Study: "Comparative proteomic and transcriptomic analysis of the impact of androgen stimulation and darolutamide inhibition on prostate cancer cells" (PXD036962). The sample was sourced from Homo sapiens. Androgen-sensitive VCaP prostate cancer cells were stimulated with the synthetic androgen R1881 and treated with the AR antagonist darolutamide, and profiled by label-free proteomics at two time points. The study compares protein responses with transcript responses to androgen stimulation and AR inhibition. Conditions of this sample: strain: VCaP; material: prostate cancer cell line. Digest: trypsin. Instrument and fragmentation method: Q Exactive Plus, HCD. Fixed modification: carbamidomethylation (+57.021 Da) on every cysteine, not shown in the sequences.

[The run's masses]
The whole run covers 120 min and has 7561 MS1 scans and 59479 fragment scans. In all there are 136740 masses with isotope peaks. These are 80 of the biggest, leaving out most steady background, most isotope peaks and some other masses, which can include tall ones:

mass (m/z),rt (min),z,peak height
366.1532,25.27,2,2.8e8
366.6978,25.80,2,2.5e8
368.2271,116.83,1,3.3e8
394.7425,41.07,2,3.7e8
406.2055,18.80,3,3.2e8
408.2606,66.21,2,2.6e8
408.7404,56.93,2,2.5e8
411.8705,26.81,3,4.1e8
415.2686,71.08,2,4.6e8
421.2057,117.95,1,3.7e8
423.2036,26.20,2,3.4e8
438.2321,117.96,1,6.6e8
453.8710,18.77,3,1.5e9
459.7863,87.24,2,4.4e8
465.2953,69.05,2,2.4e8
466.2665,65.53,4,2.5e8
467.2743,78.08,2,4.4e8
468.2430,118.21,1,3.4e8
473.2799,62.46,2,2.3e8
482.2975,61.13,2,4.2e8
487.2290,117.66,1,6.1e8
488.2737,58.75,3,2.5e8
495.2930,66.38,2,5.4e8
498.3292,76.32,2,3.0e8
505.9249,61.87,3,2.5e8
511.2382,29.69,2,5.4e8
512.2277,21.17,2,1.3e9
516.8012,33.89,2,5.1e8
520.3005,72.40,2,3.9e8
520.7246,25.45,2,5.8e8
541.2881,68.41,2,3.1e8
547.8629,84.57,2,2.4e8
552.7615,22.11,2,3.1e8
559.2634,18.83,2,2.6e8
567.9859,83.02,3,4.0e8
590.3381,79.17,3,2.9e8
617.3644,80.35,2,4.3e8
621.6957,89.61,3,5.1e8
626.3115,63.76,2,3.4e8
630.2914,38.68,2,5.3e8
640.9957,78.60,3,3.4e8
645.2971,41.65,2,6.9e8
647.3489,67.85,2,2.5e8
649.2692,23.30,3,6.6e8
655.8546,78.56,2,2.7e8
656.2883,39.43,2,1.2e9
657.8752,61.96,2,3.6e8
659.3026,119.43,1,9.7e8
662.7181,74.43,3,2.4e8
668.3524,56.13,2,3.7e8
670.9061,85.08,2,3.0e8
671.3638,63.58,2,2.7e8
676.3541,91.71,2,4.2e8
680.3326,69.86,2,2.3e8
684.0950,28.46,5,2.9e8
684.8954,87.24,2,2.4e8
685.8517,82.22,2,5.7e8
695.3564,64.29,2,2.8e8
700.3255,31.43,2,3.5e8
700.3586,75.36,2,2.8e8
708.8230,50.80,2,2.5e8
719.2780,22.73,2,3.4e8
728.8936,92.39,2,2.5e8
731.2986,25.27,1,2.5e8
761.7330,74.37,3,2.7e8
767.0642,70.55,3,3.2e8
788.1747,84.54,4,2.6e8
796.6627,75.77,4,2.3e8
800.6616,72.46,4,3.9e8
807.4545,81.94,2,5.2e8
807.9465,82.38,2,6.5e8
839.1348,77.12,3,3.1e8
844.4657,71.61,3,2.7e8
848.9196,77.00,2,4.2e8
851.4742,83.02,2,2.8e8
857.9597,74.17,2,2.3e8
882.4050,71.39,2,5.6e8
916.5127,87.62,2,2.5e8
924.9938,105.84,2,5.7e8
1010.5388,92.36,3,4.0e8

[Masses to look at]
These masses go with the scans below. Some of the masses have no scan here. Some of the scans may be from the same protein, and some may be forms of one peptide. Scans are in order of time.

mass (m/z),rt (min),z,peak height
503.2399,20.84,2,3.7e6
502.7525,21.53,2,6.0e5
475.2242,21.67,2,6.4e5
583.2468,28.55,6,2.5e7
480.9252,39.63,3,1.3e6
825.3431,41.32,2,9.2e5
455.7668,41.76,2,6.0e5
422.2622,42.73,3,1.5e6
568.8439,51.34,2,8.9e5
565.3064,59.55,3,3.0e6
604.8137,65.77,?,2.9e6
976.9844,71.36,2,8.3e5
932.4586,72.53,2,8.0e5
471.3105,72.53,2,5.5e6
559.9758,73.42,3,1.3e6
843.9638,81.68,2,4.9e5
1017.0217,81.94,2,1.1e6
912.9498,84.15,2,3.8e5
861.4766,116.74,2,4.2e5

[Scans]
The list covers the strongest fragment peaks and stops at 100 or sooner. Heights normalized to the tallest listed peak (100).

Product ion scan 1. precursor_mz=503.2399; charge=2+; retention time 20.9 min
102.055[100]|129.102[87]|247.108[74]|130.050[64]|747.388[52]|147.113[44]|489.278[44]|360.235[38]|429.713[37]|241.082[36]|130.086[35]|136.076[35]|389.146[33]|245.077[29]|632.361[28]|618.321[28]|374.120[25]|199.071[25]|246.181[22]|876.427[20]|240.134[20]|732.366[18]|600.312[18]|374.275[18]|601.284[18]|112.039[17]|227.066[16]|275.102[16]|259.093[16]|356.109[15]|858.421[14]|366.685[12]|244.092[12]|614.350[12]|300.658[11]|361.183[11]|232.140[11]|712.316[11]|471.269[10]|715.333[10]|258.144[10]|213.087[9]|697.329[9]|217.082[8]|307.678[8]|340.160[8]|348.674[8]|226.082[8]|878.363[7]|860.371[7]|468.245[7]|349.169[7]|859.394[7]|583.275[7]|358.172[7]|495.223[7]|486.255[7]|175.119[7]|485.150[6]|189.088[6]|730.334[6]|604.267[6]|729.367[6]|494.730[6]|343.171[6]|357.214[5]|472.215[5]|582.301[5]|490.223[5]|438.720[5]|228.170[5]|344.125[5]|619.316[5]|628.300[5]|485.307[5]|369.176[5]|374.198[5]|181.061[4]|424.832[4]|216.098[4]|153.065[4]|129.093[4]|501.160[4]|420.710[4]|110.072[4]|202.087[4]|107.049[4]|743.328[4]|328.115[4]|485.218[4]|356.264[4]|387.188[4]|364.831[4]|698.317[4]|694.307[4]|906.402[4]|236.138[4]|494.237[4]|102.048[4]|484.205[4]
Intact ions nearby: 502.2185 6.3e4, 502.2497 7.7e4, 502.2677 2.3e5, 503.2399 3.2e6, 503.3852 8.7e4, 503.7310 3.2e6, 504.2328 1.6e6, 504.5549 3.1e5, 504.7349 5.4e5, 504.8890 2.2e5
Candidate: [Acetyl]-SEDEEKVK
Assignment confidence: 99%
Annotation:
147.113	y1
246.181	y2
374.275	y3
632.361	y5
747.388	y6
374.198	y6^2+
876.427	y7
438.720	y7^2+
130.050	b1
259.093	b2
374.120	b3
129.102	y1-H2O
130.086	y1-NH3
228.170	y2-H2O
356.264	y3-H2O
485.307	y4-H2O
614.350	y5-H2O
307.678	y5-H2O^2+
858.421	y7-H2O
429.713	y7-H2O^2+
241.082	b2-H2O
356.109	b3-H2O
485.150	b4-H2O
102.055	a1
494.237	prec-H2O^2+
494.730	prec-NH3^2+
217.082	int. ED-CO
227.066	int. ED-H2O
240.134	int. EK-H2O
245.077	int. ED
258.144	int. EK
357.214	int. EKV
369.176	int. EEK-H2O
387.188	int. EEK
486.255	int. EEKV

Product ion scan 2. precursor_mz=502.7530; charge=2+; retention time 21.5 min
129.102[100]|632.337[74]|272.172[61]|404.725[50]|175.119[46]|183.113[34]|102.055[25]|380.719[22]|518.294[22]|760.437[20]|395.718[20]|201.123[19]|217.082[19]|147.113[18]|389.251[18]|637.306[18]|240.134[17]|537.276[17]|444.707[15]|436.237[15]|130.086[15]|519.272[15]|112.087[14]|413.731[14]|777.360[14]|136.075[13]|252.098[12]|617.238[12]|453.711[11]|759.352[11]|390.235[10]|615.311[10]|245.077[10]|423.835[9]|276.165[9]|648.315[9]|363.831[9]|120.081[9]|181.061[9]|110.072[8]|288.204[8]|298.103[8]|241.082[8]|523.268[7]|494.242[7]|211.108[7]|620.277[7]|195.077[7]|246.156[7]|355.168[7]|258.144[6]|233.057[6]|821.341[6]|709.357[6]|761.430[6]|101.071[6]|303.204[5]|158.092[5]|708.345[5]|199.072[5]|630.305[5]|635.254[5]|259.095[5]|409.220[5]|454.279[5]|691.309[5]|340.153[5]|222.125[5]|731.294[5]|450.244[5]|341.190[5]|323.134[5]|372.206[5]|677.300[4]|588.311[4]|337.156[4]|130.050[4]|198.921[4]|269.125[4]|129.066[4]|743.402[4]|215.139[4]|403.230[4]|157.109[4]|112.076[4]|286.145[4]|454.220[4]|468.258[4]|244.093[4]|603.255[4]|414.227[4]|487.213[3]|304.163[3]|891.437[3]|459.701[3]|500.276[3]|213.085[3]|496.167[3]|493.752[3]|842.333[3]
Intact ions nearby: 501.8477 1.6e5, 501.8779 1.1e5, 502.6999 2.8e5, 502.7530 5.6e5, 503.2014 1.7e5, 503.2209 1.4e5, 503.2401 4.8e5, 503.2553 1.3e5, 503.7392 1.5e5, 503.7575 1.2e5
Candidate: DEKNELTR
Assignment confidence: 99%
Annotation:
175.119	y1
276.165	y2
389.251	y3
518.294	y4
632.337	y5
760.437	y6
380.719	y6^2+
245.077	b2
487.213	b4
157.109	y1-H2O
158.092	y1-NH3
615.311	y5-NH3
743.402	y6-NH3
372.206	y6-NH3^2+
436.237	y7-H2O^2+
217.082	a2
493.752	prec-H2O^2+
494.242	prec-NH3^2+
102.055	immonium E
112.087	immonium R-NH3

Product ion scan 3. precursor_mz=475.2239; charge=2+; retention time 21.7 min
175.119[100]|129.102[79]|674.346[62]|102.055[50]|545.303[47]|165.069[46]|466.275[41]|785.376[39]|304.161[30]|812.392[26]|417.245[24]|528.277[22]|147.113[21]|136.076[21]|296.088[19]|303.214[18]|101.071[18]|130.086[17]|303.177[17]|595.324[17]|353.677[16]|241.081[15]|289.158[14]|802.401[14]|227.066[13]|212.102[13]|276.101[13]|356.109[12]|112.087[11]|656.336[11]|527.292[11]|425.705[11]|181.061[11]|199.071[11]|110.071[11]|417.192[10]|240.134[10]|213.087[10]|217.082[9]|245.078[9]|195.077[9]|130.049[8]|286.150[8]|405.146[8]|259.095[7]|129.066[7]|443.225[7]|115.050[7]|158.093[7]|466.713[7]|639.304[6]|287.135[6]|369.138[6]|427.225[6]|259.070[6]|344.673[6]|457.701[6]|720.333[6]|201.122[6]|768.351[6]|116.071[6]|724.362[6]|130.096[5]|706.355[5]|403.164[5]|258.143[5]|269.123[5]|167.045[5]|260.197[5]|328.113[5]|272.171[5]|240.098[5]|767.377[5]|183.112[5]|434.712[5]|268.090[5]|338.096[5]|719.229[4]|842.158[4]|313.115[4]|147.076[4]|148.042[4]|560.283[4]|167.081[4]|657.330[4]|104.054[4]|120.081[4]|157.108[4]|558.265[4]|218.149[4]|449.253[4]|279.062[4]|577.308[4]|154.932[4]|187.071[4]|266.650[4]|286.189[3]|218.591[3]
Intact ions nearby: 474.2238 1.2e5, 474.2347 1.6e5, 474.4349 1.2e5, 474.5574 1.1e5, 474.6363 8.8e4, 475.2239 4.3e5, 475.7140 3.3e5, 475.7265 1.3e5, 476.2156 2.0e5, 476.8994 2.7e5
Candidate: M[Oxidation]QEQLER
Assignment confidence: 99%
Annotation:
175.119	y1
304.161	y2
417.245	y3
545.303	y4
674.346	y5
802.401	y6
276.101	b2
405.146	b3
157.108	y1-H2O
158.093	y1-NH3
286.150	y2-H2O
287.135	y2-NH3
527.292	y4-H2O
528.277	y4-NH3
656.336	y5-H2O
785.376	y6-NH3
212.102	b2-CH4SO
443.225	prec-CH4SO^2+
466.713	prec-NH3^2+
101.071	immonium Q
102.055	immonium E
104.054	immonium M
112.087	immonium R-NH3

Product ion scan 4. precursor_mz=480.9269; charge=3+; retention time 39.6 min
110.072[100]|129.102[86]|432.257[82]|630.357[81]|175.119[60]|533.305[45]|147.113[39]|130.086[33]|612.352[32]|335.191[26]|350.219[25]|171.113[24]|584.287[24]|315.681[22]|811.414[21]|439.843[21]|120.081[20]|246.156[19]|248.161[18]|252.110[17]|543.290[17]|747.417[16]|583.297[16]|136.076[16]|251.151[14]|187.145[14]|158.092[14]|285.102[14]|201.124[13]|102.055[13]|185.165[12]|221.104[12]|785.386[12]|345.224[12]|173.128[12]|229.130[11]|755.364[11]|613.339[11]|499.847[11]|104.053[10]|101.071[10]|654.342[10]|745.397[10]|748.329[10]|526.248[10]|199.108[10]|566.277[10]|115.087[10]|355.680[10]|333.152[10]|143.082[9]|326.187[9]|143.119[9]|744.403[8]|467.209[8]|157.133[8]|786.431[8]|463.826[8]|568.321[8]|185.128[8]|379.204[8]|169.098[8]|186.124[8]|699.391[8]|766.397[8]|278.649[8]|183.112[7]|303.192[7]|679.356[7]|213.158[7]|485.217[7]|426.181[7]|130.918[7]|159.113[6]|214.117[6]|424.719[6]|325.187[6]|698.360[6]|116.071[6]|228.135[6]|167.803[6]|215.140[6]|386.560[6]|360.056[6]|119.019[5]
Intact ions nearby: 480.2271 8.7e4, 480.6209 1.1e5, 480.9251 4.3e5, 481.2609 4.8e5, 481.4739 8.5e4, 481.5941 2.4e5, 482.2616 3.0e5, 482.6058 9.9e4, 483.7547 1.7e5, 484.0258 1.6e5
Candidate: VLHM[Oxidation]SLNPTSVAR
Assignment confidence: 99%
Annotation:
175.119	y1
246.156	y2
345.224	y3
432.257	y4
533.305	y5
630.357	y6
315.681	y6^2+
744.403	y7
213.158	b2
350.219	b3
584.287	b5
811.414	b7
158.092	y1-NH3
229.130	y2-NH3
612.352	y6-H2O
566.277	b5-H2O
679.356	b6-H2O
747.417	b7-CH4SO
185.165	a2
143.119	int. VA-CO
171.113	int. VA
173.128	int. SL-CO
183.112	int. SL-H2O
199.108	int. PT
201.124	int. SL
228.135	int. LN
251.151	int. LH
285.102	int. HM[Oxidation]
325.187	int. LNP
485.217	int. LHM[Oxidation]S
104.053	immonium M
110.072	immonium H

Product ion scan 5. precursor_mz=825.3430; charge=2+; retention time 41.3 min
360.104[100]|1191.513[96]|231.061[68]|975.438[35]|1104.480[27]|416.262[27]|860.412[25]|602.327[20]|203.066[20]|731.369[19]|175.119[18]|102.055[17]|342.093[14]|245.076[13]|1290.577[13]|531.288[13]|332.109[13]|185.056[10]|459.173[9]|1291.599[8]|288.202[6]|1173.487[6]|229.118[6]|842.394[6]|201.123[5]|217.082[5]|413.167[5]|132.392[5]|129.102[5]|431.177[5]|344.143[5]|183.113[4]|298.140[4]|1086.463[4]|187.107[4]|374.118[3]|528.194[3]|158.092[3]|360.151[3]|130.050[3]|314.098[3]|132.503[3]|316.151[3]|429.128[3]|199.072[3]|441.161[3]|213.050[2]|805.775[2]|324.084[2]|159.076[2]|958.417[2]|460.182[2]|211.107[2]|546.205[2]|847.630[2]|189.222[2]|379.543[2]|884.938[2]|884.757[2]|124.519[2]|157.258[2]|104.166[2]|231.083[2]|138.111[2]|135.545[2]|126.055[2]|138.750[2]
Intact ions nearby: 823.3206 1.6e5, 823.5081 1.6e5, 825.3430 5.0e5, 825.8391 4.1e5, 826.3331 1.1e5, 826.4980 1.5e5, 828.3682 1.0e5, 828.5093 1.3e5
Candidate: DDEVSEDEEADQLR
Assignment confidence: 99%
Annotation:
175.119	y1
288.202	y2
416.262	y3
531.288	y4
602.327	y5
731.369	y6
860.412	y7
975.438	y8
1104.480	y9
1191.513	y10
1290.577	y11
231.061	b2
360.104	b3
459.173	b4
546.205	b5
158.092	y1-NH3
842.394	y7-H2O
958.417	y8-NH3
1086.463	y9-H2O
213.050	b2-H2O
342.093	b3-H2O
441.161	b4-H2O
528.194	b5-H2O
203.066	a2
332.109	a3
431.177	a4
187.107	int. VS
199.072	int. SE-H2O
201.123	int. EV-CO
211.107	int. EV-H2O
217.082	int. SE
229.118	int. EV
245.076	int. DE
298.140	int. EVS-H2O
316.151	int. EVS
344.143	int. DEV
374.118	int. EDE
102.055	immonium E

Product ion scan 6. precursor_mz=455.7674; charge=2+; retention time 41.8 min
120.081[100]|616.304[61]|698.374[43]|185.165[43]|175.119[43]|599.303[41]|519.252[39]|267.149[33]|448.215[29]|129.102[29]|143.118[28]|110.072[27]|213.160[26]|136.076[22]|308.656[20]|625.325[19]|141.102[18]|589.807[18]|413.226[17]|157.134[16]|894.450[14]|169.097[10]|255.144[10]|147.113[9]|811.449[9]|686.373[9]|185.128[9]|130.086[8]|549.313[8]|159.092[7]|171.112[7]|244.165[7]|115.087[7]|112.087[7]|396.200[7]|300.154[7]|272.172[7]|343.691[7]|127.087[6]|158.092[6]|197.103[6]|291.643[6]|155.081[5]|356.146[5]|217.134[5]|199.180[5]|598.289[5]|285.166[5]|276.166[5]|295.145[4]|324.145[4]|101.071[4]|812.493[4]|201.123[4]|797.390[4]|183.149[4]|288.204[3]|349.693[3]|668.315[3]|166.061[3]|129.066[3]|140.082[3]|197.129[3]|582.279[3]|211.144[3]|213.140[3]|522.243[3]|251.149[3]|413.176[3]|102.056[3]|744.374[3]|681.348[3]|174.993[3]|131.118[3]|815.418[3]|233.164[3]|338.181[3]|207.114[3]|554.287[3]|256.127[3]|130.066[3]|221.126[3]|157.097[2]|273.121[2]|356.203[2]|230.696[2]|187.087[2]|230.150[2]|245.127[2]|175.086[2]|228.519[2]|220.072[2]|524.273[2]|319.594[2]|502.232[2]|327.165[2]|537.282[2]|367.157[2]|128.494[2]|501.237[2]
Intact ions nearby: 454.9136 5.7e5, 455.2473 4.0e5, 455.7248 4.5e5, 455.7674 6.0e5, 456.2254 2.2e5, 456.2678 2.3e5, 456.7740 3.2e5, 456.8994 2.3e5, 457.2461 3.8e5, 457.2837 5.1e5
Candidate: VLVWHTR
Assignment confidence: 99%
Annotation:
175.119	y1
276.166	y2
413.226	y3
599.303	y4
300.154	y4^2+
698.374	y5
349.693	y5^2+
811.449	y6
213.160	b2
158.092	y1-NH3
396.200	y3-NH3
582.279	y4-NH3
291.643	y4-NH3^2+
681.348	y5-NH3
185.165	a2
110.072	immonium H
112.087	immonium R-NH3
159.092	immonium W

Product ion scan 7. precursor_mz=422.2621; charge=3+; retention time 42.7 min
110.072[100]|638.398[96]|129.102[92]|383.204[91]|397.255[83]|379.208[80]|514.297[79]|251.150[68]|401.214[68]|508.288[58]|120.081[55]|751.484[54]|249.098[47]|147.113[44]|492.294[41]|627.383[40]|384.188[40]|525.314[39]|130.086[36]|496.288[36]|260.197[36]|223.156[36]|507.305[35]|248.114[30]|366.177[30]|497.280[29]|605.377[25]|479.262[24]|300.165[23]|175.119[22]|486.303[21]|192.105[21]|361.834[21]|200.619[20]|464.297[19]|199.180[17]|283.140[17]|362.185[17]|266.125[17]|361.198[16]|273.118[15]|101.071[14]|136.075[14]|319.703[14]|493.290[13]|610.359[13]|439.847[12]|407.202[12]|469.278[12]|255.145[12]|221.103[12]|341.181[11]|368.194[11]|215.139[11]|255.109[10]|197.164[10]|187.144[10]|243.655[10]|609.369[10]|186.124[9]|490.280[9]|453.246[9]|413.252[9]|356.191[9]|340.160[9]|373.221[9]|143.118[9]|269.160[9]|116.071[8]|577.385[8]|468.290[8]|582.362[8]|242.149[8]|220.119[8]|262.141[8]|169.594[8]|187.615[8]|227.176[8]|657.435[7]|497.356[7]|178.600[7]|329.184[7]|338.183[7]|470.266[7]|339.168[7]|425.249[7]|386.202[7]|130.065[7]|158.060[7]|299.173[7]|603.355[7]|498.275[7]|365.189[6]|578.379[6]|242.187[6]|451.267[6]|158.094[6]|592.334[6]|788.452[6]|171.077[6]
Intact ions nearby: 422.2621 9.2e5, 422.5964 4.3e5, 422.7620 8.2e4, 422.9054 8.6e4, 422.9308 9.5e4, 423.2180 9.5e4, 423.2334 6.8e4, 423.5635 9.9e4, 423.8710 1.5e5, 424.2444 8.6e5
Candidate: KGNTLLLQHLK
Assignment confidence: 99%
Annotation:
147.113	y1
260.197	y2
397.255	y3
525.314	y4
638.398	y5
319.703	y5^2+
751.484	y6
186.124	b2
300.165	b3
401.214	b4
514.297	b5
627.383	b6
129.102	y1-H2O
130.086	y1-NH3
242.187	y2-H2O
507.305	y4-H2O
508.288	y4-NH3
283.140	b3-NH3
383.204	b4-H2O
384.188	b4-NH3
192.105	b4-H2O^2+
496.288	b5-H2O
609.369	b6-H2O
610.359	b6-NH3
373.221	a4
486.303	a5
187.144	int. TL-CO
199.180	int. LL-CO
215.139	int. TL
223.156	int. HL-CO
227.176	int. LL
242.149	int. LQ
251.150	int. HL
255.109	int. GNT-H2O
266.125	int. QH
273.118	int. GNT
329.184	int. NTL
379.208	int. LQH
386.202	int. GNTL
492.294	int. LLQH
101.071	immonium Q
110.072	immonium H

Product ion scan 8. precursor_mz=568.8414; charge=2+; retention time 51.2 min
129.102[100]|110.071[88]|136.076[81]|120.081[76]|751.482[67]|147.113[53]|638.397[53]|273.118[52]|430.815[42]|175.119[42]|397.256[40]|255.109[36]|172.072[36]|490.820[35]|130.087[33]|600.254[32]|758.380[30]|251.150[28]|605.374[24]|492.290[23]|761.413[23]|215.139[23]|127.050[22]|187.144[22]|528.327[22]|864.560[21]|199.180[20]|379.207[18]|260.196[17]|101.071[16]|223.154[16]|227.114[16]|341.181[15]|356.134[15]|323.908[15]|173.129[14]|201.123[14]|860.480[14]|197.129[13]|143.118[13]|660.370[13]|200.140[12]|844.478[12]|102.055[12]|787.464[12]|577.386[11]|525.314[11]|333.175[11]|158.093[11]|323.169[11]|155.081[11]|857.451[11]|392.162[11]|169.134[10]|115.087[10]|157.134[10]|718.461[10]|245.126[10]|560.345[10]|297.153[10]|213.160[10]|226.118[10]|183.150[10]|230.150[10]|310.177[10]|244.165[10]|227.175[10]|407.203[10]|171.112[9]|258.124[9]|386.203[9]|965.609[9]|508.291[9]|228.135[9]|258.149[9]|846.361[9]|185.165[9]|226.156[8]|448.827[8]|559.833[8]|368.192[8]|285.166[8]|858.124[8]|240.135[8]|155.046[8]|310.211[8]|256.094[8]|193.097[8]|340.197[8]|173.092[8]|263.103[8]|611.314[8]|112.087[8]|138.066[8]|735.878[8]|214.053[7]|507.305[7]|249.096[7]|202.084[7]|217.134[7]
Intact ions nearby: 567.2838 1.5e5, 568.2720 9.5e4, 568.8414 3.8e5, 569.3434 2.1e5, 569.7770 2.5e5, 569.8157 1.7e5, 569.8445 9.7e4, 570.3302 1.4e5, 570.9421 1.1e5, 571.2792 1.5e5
Against scan 7, this peptide measures about 128.10 Da lighter. The peaks in common include scan 7's y1, y2, y3, y4, y5 and y6. Shifted by that mass: that scan's b3 to 172.072 (b2 here), b4 to 273.118 (b3 here), b5 to 386.203 (b4 here).
Candidate: GNTLLLQHLK
Assignment confidence: 99%
Annotation:
147.113	y1
260.196	y2
397.256	y3
525.314	y4
638.397	y5
751.482	y6
864.560	y7
965.609	y8
172.072	b2
273.118	b3
386.203	b4
129.102	y1-H2O
130.087	y1-NH3
507.305	y4-H2O
508.291	y4-NH3
155.046	b2-NH3
255.109	b3-H2O
256.094	b3-NH3
368.192	b4-H2O
245.126	a3
559.833	prec-H2O^2+
379.207	int. LQH
492.290	int. LLQH
101.071	immonium Q
110.071	immonium H

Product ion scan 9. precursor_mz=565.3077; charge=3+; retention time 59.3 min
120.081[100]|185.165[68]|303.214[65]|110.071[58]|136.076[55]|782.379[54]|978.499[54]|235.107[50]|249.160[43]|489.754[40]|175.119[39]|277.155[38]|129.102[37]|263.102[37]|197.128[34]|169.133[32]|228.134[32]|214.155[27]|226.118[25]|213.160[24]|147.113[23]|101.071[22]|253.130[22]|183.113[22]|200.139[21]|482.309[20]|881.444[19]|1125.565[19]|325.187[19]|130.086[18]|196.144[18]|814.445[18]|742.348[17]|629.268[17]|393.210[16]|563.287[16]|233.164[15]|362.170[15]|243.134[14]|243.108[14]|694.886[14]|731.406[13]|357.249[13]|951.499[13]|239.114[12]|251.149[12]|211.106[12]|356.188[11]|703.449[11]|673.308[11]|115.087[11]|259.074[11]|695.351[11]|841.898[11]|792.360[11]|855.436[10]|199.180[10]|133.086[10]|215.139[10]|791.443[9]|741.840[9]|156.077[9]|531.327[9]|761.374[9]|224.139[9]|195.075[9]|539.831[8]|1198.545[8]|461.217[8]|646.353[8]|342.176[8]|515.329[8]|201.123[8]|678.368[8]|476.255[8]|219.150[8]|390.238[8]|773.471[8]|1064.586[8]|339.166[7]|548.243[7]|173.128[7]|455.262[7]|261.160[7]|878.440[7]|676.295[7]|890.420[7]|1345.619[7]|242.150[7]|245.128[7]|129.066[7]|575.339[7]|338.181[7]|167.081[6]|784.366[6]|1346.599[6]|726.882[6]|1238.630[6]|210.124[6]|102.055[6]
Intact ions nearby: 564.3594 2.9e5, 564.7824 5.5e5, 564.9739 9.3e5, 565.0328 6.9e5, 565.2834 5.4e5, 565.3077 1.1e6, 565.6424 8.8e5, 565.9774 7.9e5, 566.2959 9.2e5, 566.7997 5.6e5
Candidate: QLPQVLHM[Oxidation]SELLNR
Assignment confidence: 90%
Annotation:
175.119	y1
515.329	y4
731.406	y6
878.440	y7
726.882	y12^2+
242.150	b2
814.445	y7-CH4SO
951.499	y8-CH4SO
1064.586	y9-CH4SO
694.886	y12-CH4SO^2+
224.139	b2-H2O
101.071	a1
214.155	a2
102.055	immonium E
110.071	immonium H

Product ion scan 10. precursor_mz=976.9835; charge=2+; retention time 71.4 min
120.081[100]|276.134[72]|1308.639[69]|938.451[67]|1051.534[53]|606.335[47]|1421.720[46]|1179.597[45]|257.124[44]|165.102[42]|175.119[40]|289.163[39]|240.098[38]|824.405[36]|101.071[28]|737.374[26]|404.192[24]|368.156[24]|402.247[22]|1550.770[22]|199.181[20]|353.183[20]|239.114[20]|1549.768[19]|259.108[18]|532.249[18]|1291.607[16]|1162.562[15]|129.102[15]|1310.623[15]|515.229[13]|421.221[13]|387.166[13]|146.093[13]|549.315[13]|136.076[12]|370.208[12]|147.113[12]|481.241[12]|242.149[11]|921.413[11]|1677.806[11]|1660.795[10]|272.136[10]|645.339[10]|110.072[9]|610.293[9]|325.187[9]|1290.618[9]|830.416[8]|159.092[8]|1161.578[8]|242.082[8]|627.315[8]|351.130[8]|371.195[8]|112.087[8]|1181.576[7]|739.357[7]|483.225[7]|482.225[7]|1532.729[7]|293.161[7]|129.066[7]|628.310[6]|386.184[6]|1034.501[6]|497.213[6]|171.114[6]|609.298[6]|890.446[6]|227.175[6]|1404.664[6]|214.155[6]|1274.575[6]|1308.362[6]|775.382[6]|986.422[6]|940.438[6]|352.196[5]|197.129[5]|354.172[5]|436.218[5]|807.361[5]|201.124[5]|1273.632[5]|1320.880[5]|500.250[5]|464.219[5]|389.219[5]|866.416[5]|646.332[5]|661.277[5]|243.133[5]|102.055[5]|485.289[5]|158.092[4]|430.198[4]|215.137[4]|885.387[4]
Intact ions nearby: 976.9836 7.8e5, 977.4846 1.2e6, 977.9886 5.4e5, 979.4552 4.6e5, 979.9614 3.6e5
Candidate: FQQQLEQLNSMGFINR
Assignment confidence: 95%
Annotation:
175.119	y1
289.163	y2
402.247	y3
549.315	y4
606.335	y5
737.374	y6
824.405	y7
938.451	y8
1051.534	y9
1179.597	y10
1308.639	y11
1421.720	y12
1549.768	y13
775.382	y13^2+
276.134	b2
404.192	b3
532.249	b4
645.339	b5
1404.664	b12
158.092	y1-NH3
272.136	y2-NH3
921.413	y8-NH3
1034.501	y9-NH3
1161.578	y10-H2O
1162.562	y10-NH3
1290.618	y11-H2O
1291.607	y11-NH3
1532.729	y13-NH3
1660.795	y14-NH3
830.416	y14-H2O^2+
259.108	b2-NH3
386.184	b3-H2O
387.166	b3-NH3
515.229	b4-NH3
627.315	b5-H2O
628.310	b5-NH3
214.155	int. QL-CO
215.137	int. LE-CO
242.149	int. QL
243.133	int. LE
257.124	int. QQ
353.183	int. QLE-H2O
370.208	int. QQL
371.195	int. QLE
101.071	immonium Q
102.055	immonium E
112.087	immonium R-NH3
120.081	immonium F
1550.770	y13 isotope

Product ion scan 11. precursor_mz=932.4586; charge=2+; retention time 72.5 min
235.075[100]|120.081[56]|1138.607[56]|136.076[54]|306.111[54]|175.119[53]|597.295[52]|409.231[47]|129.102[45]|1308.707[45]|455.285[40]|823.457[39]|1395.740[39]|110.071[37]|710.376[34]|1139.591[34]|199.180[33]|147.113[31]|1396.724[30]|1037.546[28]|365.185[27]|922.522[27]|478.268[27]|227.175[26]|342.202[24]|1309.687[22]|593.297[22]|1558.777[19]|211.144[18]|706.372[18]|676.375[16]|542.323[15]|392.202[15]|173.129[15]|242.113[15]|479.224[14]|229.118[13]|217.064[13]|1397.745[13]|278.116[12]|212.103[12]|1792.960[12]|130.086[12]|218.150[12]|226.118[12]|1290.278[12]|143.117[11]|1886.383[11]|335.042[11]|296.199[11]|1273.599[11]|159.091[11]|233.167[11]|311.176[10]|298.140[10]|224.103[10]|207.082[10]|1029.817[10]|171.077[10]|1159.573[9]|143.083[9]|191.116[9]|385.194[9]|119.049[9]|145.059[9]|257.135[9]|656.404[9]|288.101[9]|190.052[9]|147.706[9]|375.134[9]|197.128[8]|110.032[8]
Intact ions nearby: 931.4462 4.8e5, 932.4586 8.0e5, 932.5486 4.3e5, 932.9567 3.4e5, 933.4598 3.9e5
Candidate: M[Oxidation]SAYSGITDVIIGMPHR
Assignment confidence: 99%
Annotation:
175.119	y1
409.231	y3
597.295	y5
710.376	y6
823.457	y7
922.522	y8
1037.546	y9
1138.607	y10
1308.707	y12
1395.740	y13
235.075	b2
306.111	b3
392.202	y3-NH3
171.077	b2-CH4SO
217.064	b2-H2O
242.113	b3-CH4SO
288.101	b3-H2O
207.082	a2
278.116	a3
145.059	int. SG
199.180	int. II-CO
227.175	int. II
110.071	immonium H
136.076	immonium Y

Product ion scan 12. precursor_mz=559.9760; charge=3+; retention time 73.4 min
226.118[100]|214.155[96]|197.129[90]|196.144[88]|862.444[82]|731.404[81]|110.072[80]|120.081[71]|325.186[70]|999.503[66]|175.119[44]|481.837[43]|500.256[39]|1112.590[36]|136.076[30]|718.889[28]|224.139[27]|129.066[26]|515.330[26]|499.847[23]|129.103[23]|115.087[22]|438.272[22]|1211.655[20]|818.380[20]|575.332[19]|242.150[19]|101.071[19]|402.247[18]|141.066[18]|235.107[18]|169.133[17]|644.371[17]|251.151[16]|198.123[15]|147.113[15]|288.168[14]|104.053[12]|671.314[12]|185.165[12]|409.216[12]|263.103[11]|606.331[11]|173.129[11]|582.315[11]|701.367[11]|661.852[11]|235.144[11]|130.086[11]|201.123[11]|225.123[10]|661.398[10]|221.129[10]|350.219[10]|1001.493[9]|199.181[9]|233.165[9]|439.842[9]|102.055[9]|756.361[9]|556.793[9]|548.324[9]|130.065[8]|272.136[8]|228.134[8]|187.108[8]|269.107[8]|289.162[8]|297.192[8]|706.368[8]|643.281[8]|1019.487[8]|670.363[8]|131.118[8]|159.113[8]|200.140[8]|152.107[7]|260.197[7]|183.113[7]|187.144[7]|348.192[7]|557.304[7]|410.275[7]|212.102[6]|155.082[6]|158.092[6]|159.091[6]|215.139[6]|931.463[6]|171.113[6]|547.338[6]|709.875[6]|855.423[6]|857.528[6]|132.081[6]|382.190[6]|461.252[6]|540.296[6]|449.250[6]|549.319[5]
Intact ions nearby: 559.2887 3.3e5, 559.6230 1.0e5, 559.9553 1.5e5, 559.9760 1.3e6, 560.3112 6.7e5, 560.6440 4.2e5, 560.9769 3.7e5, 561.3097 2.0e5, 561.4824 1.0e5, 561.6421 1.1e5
Compared with scan 9, this peptide measures about 16.00 Da lighter. The peaks in common include scan 9's b2, y1, y4 and y6. Shifted by that mass, divided by the ion's charge: scan 9's y7 to 862.444, y12^2+ to 718.889.
Candidate: QLPQVLHMSELLNR
Assignment confidence: 99%
Annotation:
175.119	y1
289.162	y2
402.247	y3
515.330	y4
644.371	y5
731.404	y6
862.444	y7
999.503	y8
500.256	y8^2+
1112.590	y9
556.793	y9^2+
1211.655	y10
606.331	y10^2+
670.363	y11^2+
718.889	y12^2+
242.150	b2
158.092	y1-NH3
272.136	y2-NH3
661.852	y11-NH3^2+
709.875	y12-H2O^2+
224.139	b2-H2O
225.123	b2-NH3
449.250	b4-H2O
548.324	b5-H2O
661.398	b6-H2O
101.071	a1
214.155	a2
198.123	int. PQ-CO
200.140	int. QV-CO
226.118	int. PQ
228.134	int. QV
251.151	int. LH
269.107	int. HM
325.186	int. PQV
350.219	int. VLH
382.190	int. LHM
438.272	int. LPQV
575.332	int. PQVLH
706.368	int. PQVLHM
102.055	immonium E
104.053	immonium M
110.072	immonium H
Further peaks fit a co-eluting peptide: VSIFFDYAR (2+, m/z 559.29): b2 187.108, y3 409.216, y5 671.314, y6 818.380, y7 931.463

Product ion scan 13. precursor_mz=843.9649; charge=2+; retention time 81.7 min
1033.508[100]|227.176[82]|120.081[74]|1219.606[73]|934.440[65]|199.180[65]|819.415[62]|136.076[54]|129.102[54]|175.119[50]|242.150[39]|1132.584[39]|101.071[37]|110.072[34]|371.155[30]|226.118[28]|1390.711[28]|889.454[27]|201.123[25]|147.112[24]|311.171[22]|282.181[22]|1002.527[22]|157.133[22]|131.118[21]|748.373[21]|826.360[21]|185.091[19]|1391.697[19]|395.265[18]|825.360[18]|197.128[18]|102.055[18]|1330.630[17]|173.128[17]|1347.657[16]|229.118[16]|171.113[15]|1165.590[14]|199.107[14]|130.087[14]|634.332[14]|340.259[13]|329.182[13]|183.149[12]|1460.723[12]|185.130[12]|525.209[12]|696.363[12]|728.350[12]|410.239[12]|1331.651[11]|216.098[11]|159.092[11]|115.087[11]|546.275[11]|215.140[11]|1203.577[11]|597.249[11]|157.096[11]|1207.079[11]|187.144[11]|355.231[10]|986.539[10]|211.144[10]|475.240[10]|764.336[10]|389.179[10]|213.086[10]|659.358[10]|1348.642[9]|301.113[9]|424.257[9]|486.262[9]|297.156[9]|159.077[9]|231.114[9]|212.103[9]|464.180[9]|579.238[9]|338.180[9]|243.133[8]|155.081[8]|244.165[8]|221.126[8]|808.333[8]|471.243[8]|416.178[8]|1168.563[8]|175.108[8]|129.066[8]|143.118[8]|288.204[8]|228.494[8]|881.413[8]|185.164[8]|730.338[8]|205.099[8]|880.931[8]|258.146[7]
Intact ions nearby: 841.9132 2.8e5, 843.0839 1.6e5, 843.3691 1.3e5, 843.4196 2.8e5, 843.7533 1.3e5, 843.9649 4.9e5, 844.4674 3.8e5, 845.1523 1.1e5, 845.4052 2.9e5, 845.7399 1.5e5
Candidate: LLLQSVVDANMNTLR
Assignment confidence: 99%
Annotation:
175.119	y1
288.204	y2
634.332	y5
748.373	y6
819.415	y7
934.440	y8
1033.508	y9
1132.584	y10
1219.606	y11
1347.657	y12
227.176	b2
340.259	b3
486.262	y4-NH3
1330.630	y12-NH3
199.180	a2
301.113	int. DAN
311.171	int. LQS-H2O
329.182	int. LQS
355.231	int. LLQ
101.071	immonium Q

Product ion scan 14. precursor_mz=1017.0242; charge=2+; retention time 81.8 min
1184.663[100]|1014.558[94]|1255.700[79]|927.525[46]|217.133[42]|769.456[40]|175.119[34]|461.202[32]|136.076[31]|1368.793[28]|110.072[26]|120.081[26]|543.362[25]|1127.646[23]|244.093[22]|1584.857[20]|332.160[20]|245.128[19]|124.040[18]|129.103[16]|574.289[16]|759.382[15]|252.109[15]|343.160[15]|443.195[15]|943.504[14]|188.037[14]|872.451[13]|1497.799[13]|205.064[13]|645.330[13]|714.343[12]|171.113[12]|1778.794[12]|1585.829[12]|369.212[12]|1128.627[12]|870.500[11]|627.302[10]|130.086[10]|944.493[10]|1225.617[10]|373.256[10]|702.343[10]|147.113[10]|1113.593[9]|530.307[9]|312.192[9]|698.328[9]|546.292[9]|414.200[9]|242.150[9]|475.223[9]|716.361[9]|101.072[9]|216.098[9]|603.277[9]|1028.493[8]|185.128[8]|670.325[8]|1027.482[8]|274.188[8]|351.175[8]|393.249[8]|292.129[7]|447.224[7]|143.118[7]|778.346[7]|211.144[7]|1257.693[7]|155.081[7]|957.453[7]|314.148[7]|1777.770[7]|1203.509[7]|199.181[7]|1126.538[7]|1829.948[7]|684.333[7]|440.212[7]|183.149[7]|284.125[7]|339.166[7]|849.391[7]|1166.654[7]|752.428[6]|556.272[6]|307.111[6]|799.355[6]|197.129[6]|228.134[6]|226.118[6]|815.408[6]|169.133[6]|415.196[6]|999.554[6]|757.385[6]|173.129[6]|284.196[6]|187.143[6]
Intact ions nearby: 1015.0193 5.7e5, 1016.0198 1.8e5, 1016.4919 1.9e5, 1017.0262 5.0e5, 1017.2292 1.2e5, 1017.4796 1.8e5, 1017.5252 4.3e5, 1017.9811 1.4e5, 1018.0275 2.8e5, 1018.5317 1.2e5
Candidate: GM[Oxidation]PFSELAGLSGTPEGLVVR
Assignment confidence: 99%
Annotation:
175.119	y1
274.188	y2
373.256	y3
543.362	y5
769.456	y7
870.500	y8
927.525	y9
1014.558	y10
1127.646	y11
1184.663	y12
1255.700	y13
1368.793	y14
1584.857	y16
205.064	b2
778.346	b7
752.428	y7-NH3
1166.654	y12-H2O
714.343	b7-CH4SO
143.118	int. GL-CO
171.113	int. GL
185.128	int. LA
217.133	int. PF-CO
242.150	int. LAG
245.128	int. PF
284.125	int. PEG
314.148	int. PFS-H2O
332.160	int. PFS
343.160	int. SGTP
461.202	int. PFSE
574.289	int. PFSEL
120.081	immonium F

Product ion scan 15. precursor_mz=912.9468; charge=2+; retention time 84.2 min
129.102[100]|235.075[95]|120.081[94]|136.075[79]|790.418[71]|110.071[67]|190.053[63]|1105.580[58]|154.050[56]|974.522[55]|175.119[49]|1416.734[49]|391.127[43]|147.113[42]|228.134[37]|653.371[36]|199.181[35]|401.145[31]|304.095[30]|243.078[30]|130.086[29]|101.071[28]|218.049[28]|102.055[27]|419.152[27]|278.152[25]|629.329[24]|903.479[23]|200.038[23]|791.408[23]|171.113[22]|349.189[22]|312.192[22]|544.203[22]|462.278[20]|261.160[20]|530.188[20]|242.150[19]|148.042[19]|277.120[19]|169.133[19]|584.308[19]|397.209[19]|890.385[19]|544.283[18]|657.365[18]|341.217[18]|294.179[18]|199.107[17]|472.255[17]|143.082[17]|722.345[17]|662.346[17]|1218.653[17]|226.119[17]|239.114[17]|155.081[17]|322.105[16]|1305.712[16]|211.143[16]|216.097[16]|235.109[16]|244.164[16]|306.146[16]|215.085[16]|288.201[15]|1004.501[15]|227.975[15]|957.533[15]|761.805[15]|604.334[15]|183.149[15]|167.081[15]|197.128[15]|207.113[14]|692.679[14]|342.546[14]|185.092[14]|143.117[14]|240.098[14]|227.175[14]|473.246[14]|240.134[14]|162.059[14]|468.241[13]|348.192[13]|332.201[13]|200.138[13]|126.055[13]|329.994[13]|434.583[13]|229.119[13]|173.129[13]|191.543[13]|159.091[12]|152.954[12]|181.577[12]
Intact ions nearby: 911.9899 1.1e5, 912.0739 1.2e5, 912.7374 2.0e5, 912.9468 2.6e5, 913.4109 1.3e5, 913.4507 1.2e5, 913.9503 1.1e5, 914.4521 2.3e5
Candidate: SM[Oxidation]SSPTIMAIGAAELAMK
Assignment confidence: 99%
Annotation:
147.113	y1
278.152	y2
349.189	y3
462.278	y4
662.346	y6
790.418	y8
974.522	y10
1105.580	y11
1218.653	y12
1416.734	y14
235.075	b2
322.105	b3
129.102	y1-H2O
130.086	y1-NH3
544.283	y11-H2O^2+
304.095	b3-H2O
391.127	b4-H2O
242.150	int. AIG
294.179	int. PTI-H2O
312.192	int. PTI
102.055	immonium E

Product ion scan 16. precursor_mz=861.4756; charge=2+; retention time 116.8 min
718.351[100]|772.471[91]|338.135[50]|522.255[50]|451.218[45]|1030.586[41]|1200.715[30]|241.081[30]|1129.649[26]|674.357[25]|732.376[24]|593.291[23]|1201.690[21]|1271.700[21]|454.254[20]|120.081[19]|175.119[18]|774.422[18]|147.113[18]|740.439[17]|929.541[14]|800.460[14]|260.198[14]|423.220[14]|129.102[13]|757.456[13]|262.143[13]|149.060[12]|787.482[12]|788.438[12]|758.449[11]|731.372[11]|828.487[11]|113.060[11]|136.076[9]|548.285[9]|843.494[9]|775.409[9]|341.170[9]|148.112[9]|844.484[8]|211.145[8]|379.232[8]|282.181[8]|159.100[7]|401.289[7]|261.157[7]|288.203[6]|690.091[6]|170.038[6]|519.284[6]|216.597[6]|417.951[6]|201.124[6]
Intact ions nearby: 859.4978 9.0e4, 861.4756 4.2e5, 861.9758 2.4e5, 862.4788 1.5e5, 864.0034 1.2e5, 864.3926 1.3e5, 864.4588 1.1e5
Candidate: [Formyl]-DPPLAAVTTAVQELLR
Assignment confidence: 90%
Annotation:
175.119	y1
288.203	y2
401.289	y3
757.456	y6
828.487	y7
929.541	y8
1030.586	y9
1129.649	y10
241.081	b2
338.135	b3
451.218	b4
522.255	b5
593.291	b6
674.357	b7-H2O
423.220	a4
201.124	int. VT
211.145	int. PL
282.181	int. PLA
379.232	int. PPLA

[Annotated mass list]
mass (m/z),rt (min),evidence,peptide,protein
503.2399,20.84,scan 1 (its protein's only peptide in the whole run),[Acetyl]-SEDEEKVK,STX17 (rests on one peptide)
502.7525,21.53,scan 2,DEKNELTR,RBBP6
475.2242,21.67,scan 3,M[Oxidation]QEQLER,MAD1L1
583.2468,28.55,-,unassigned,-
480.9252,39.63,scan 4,VLHM[Oxidation]SLNPTSVAR,MAD1L1
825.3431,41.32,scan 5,DDEVSEDEEADQLR,TYSND1
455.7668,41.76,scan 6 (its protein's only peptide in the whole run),VLVWHTR,B3GAT3 (or a close relative) (rests on one peptide)
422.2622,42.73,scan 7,KGNTLLLQHLK,UBE2Q1
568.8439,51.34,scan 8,GNTLLLQHLK,UBE2Q1
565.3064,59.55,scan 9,QLPQVLHM[Oxidation]SELLNR,SKIC2
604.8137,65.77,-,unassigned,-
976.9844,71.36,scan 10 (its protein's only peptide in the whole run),FQQQLEQLNSMGFINR,UBQLN4 (rests on one peptide)
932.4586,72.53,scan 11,M[Oxidation]SAYSGITDVIIGMPHR,DHTKD1
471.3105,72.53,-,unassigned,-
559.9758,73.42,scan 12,QLPQVLHMSELLNR,SKIC2
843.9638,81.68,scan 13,LLLQSVVDANMNTLR,MANBA
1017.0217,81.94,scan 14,GM[Oxidation]PFSELAGLSGTPEGLVVR,SKIC2
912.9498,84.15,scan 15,SM[Oxidation]SSPTIMAIGAAELAMK,OXSM
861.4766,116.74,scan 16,[Formyl]-DPPLAAVTTAVQELLR,SKIC2

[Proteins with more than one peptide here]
- Scans 3 and 4: 2 peptides of Mitotic spindle assembly checkpoint protein MAD1 (MAD1L1, Q9Y6D9). These scans cover residues 124-130 and 542-554 of its 718 residues.
- Scans 7 and 8: 2 peptides of Ubiquitin-conjugating enzyme E2 Q1 (UBE2Q1, Q7Z7E8). These scans cover residues 140-150 of its 422 residues.
- Scans 9, 12, 14 and 16: 3 peptides of Superkiller complex protein 2 (SKIC2, Q15477). These scans cover residues 617-630, 955-970 and 1179-1198 of its 1246 residues.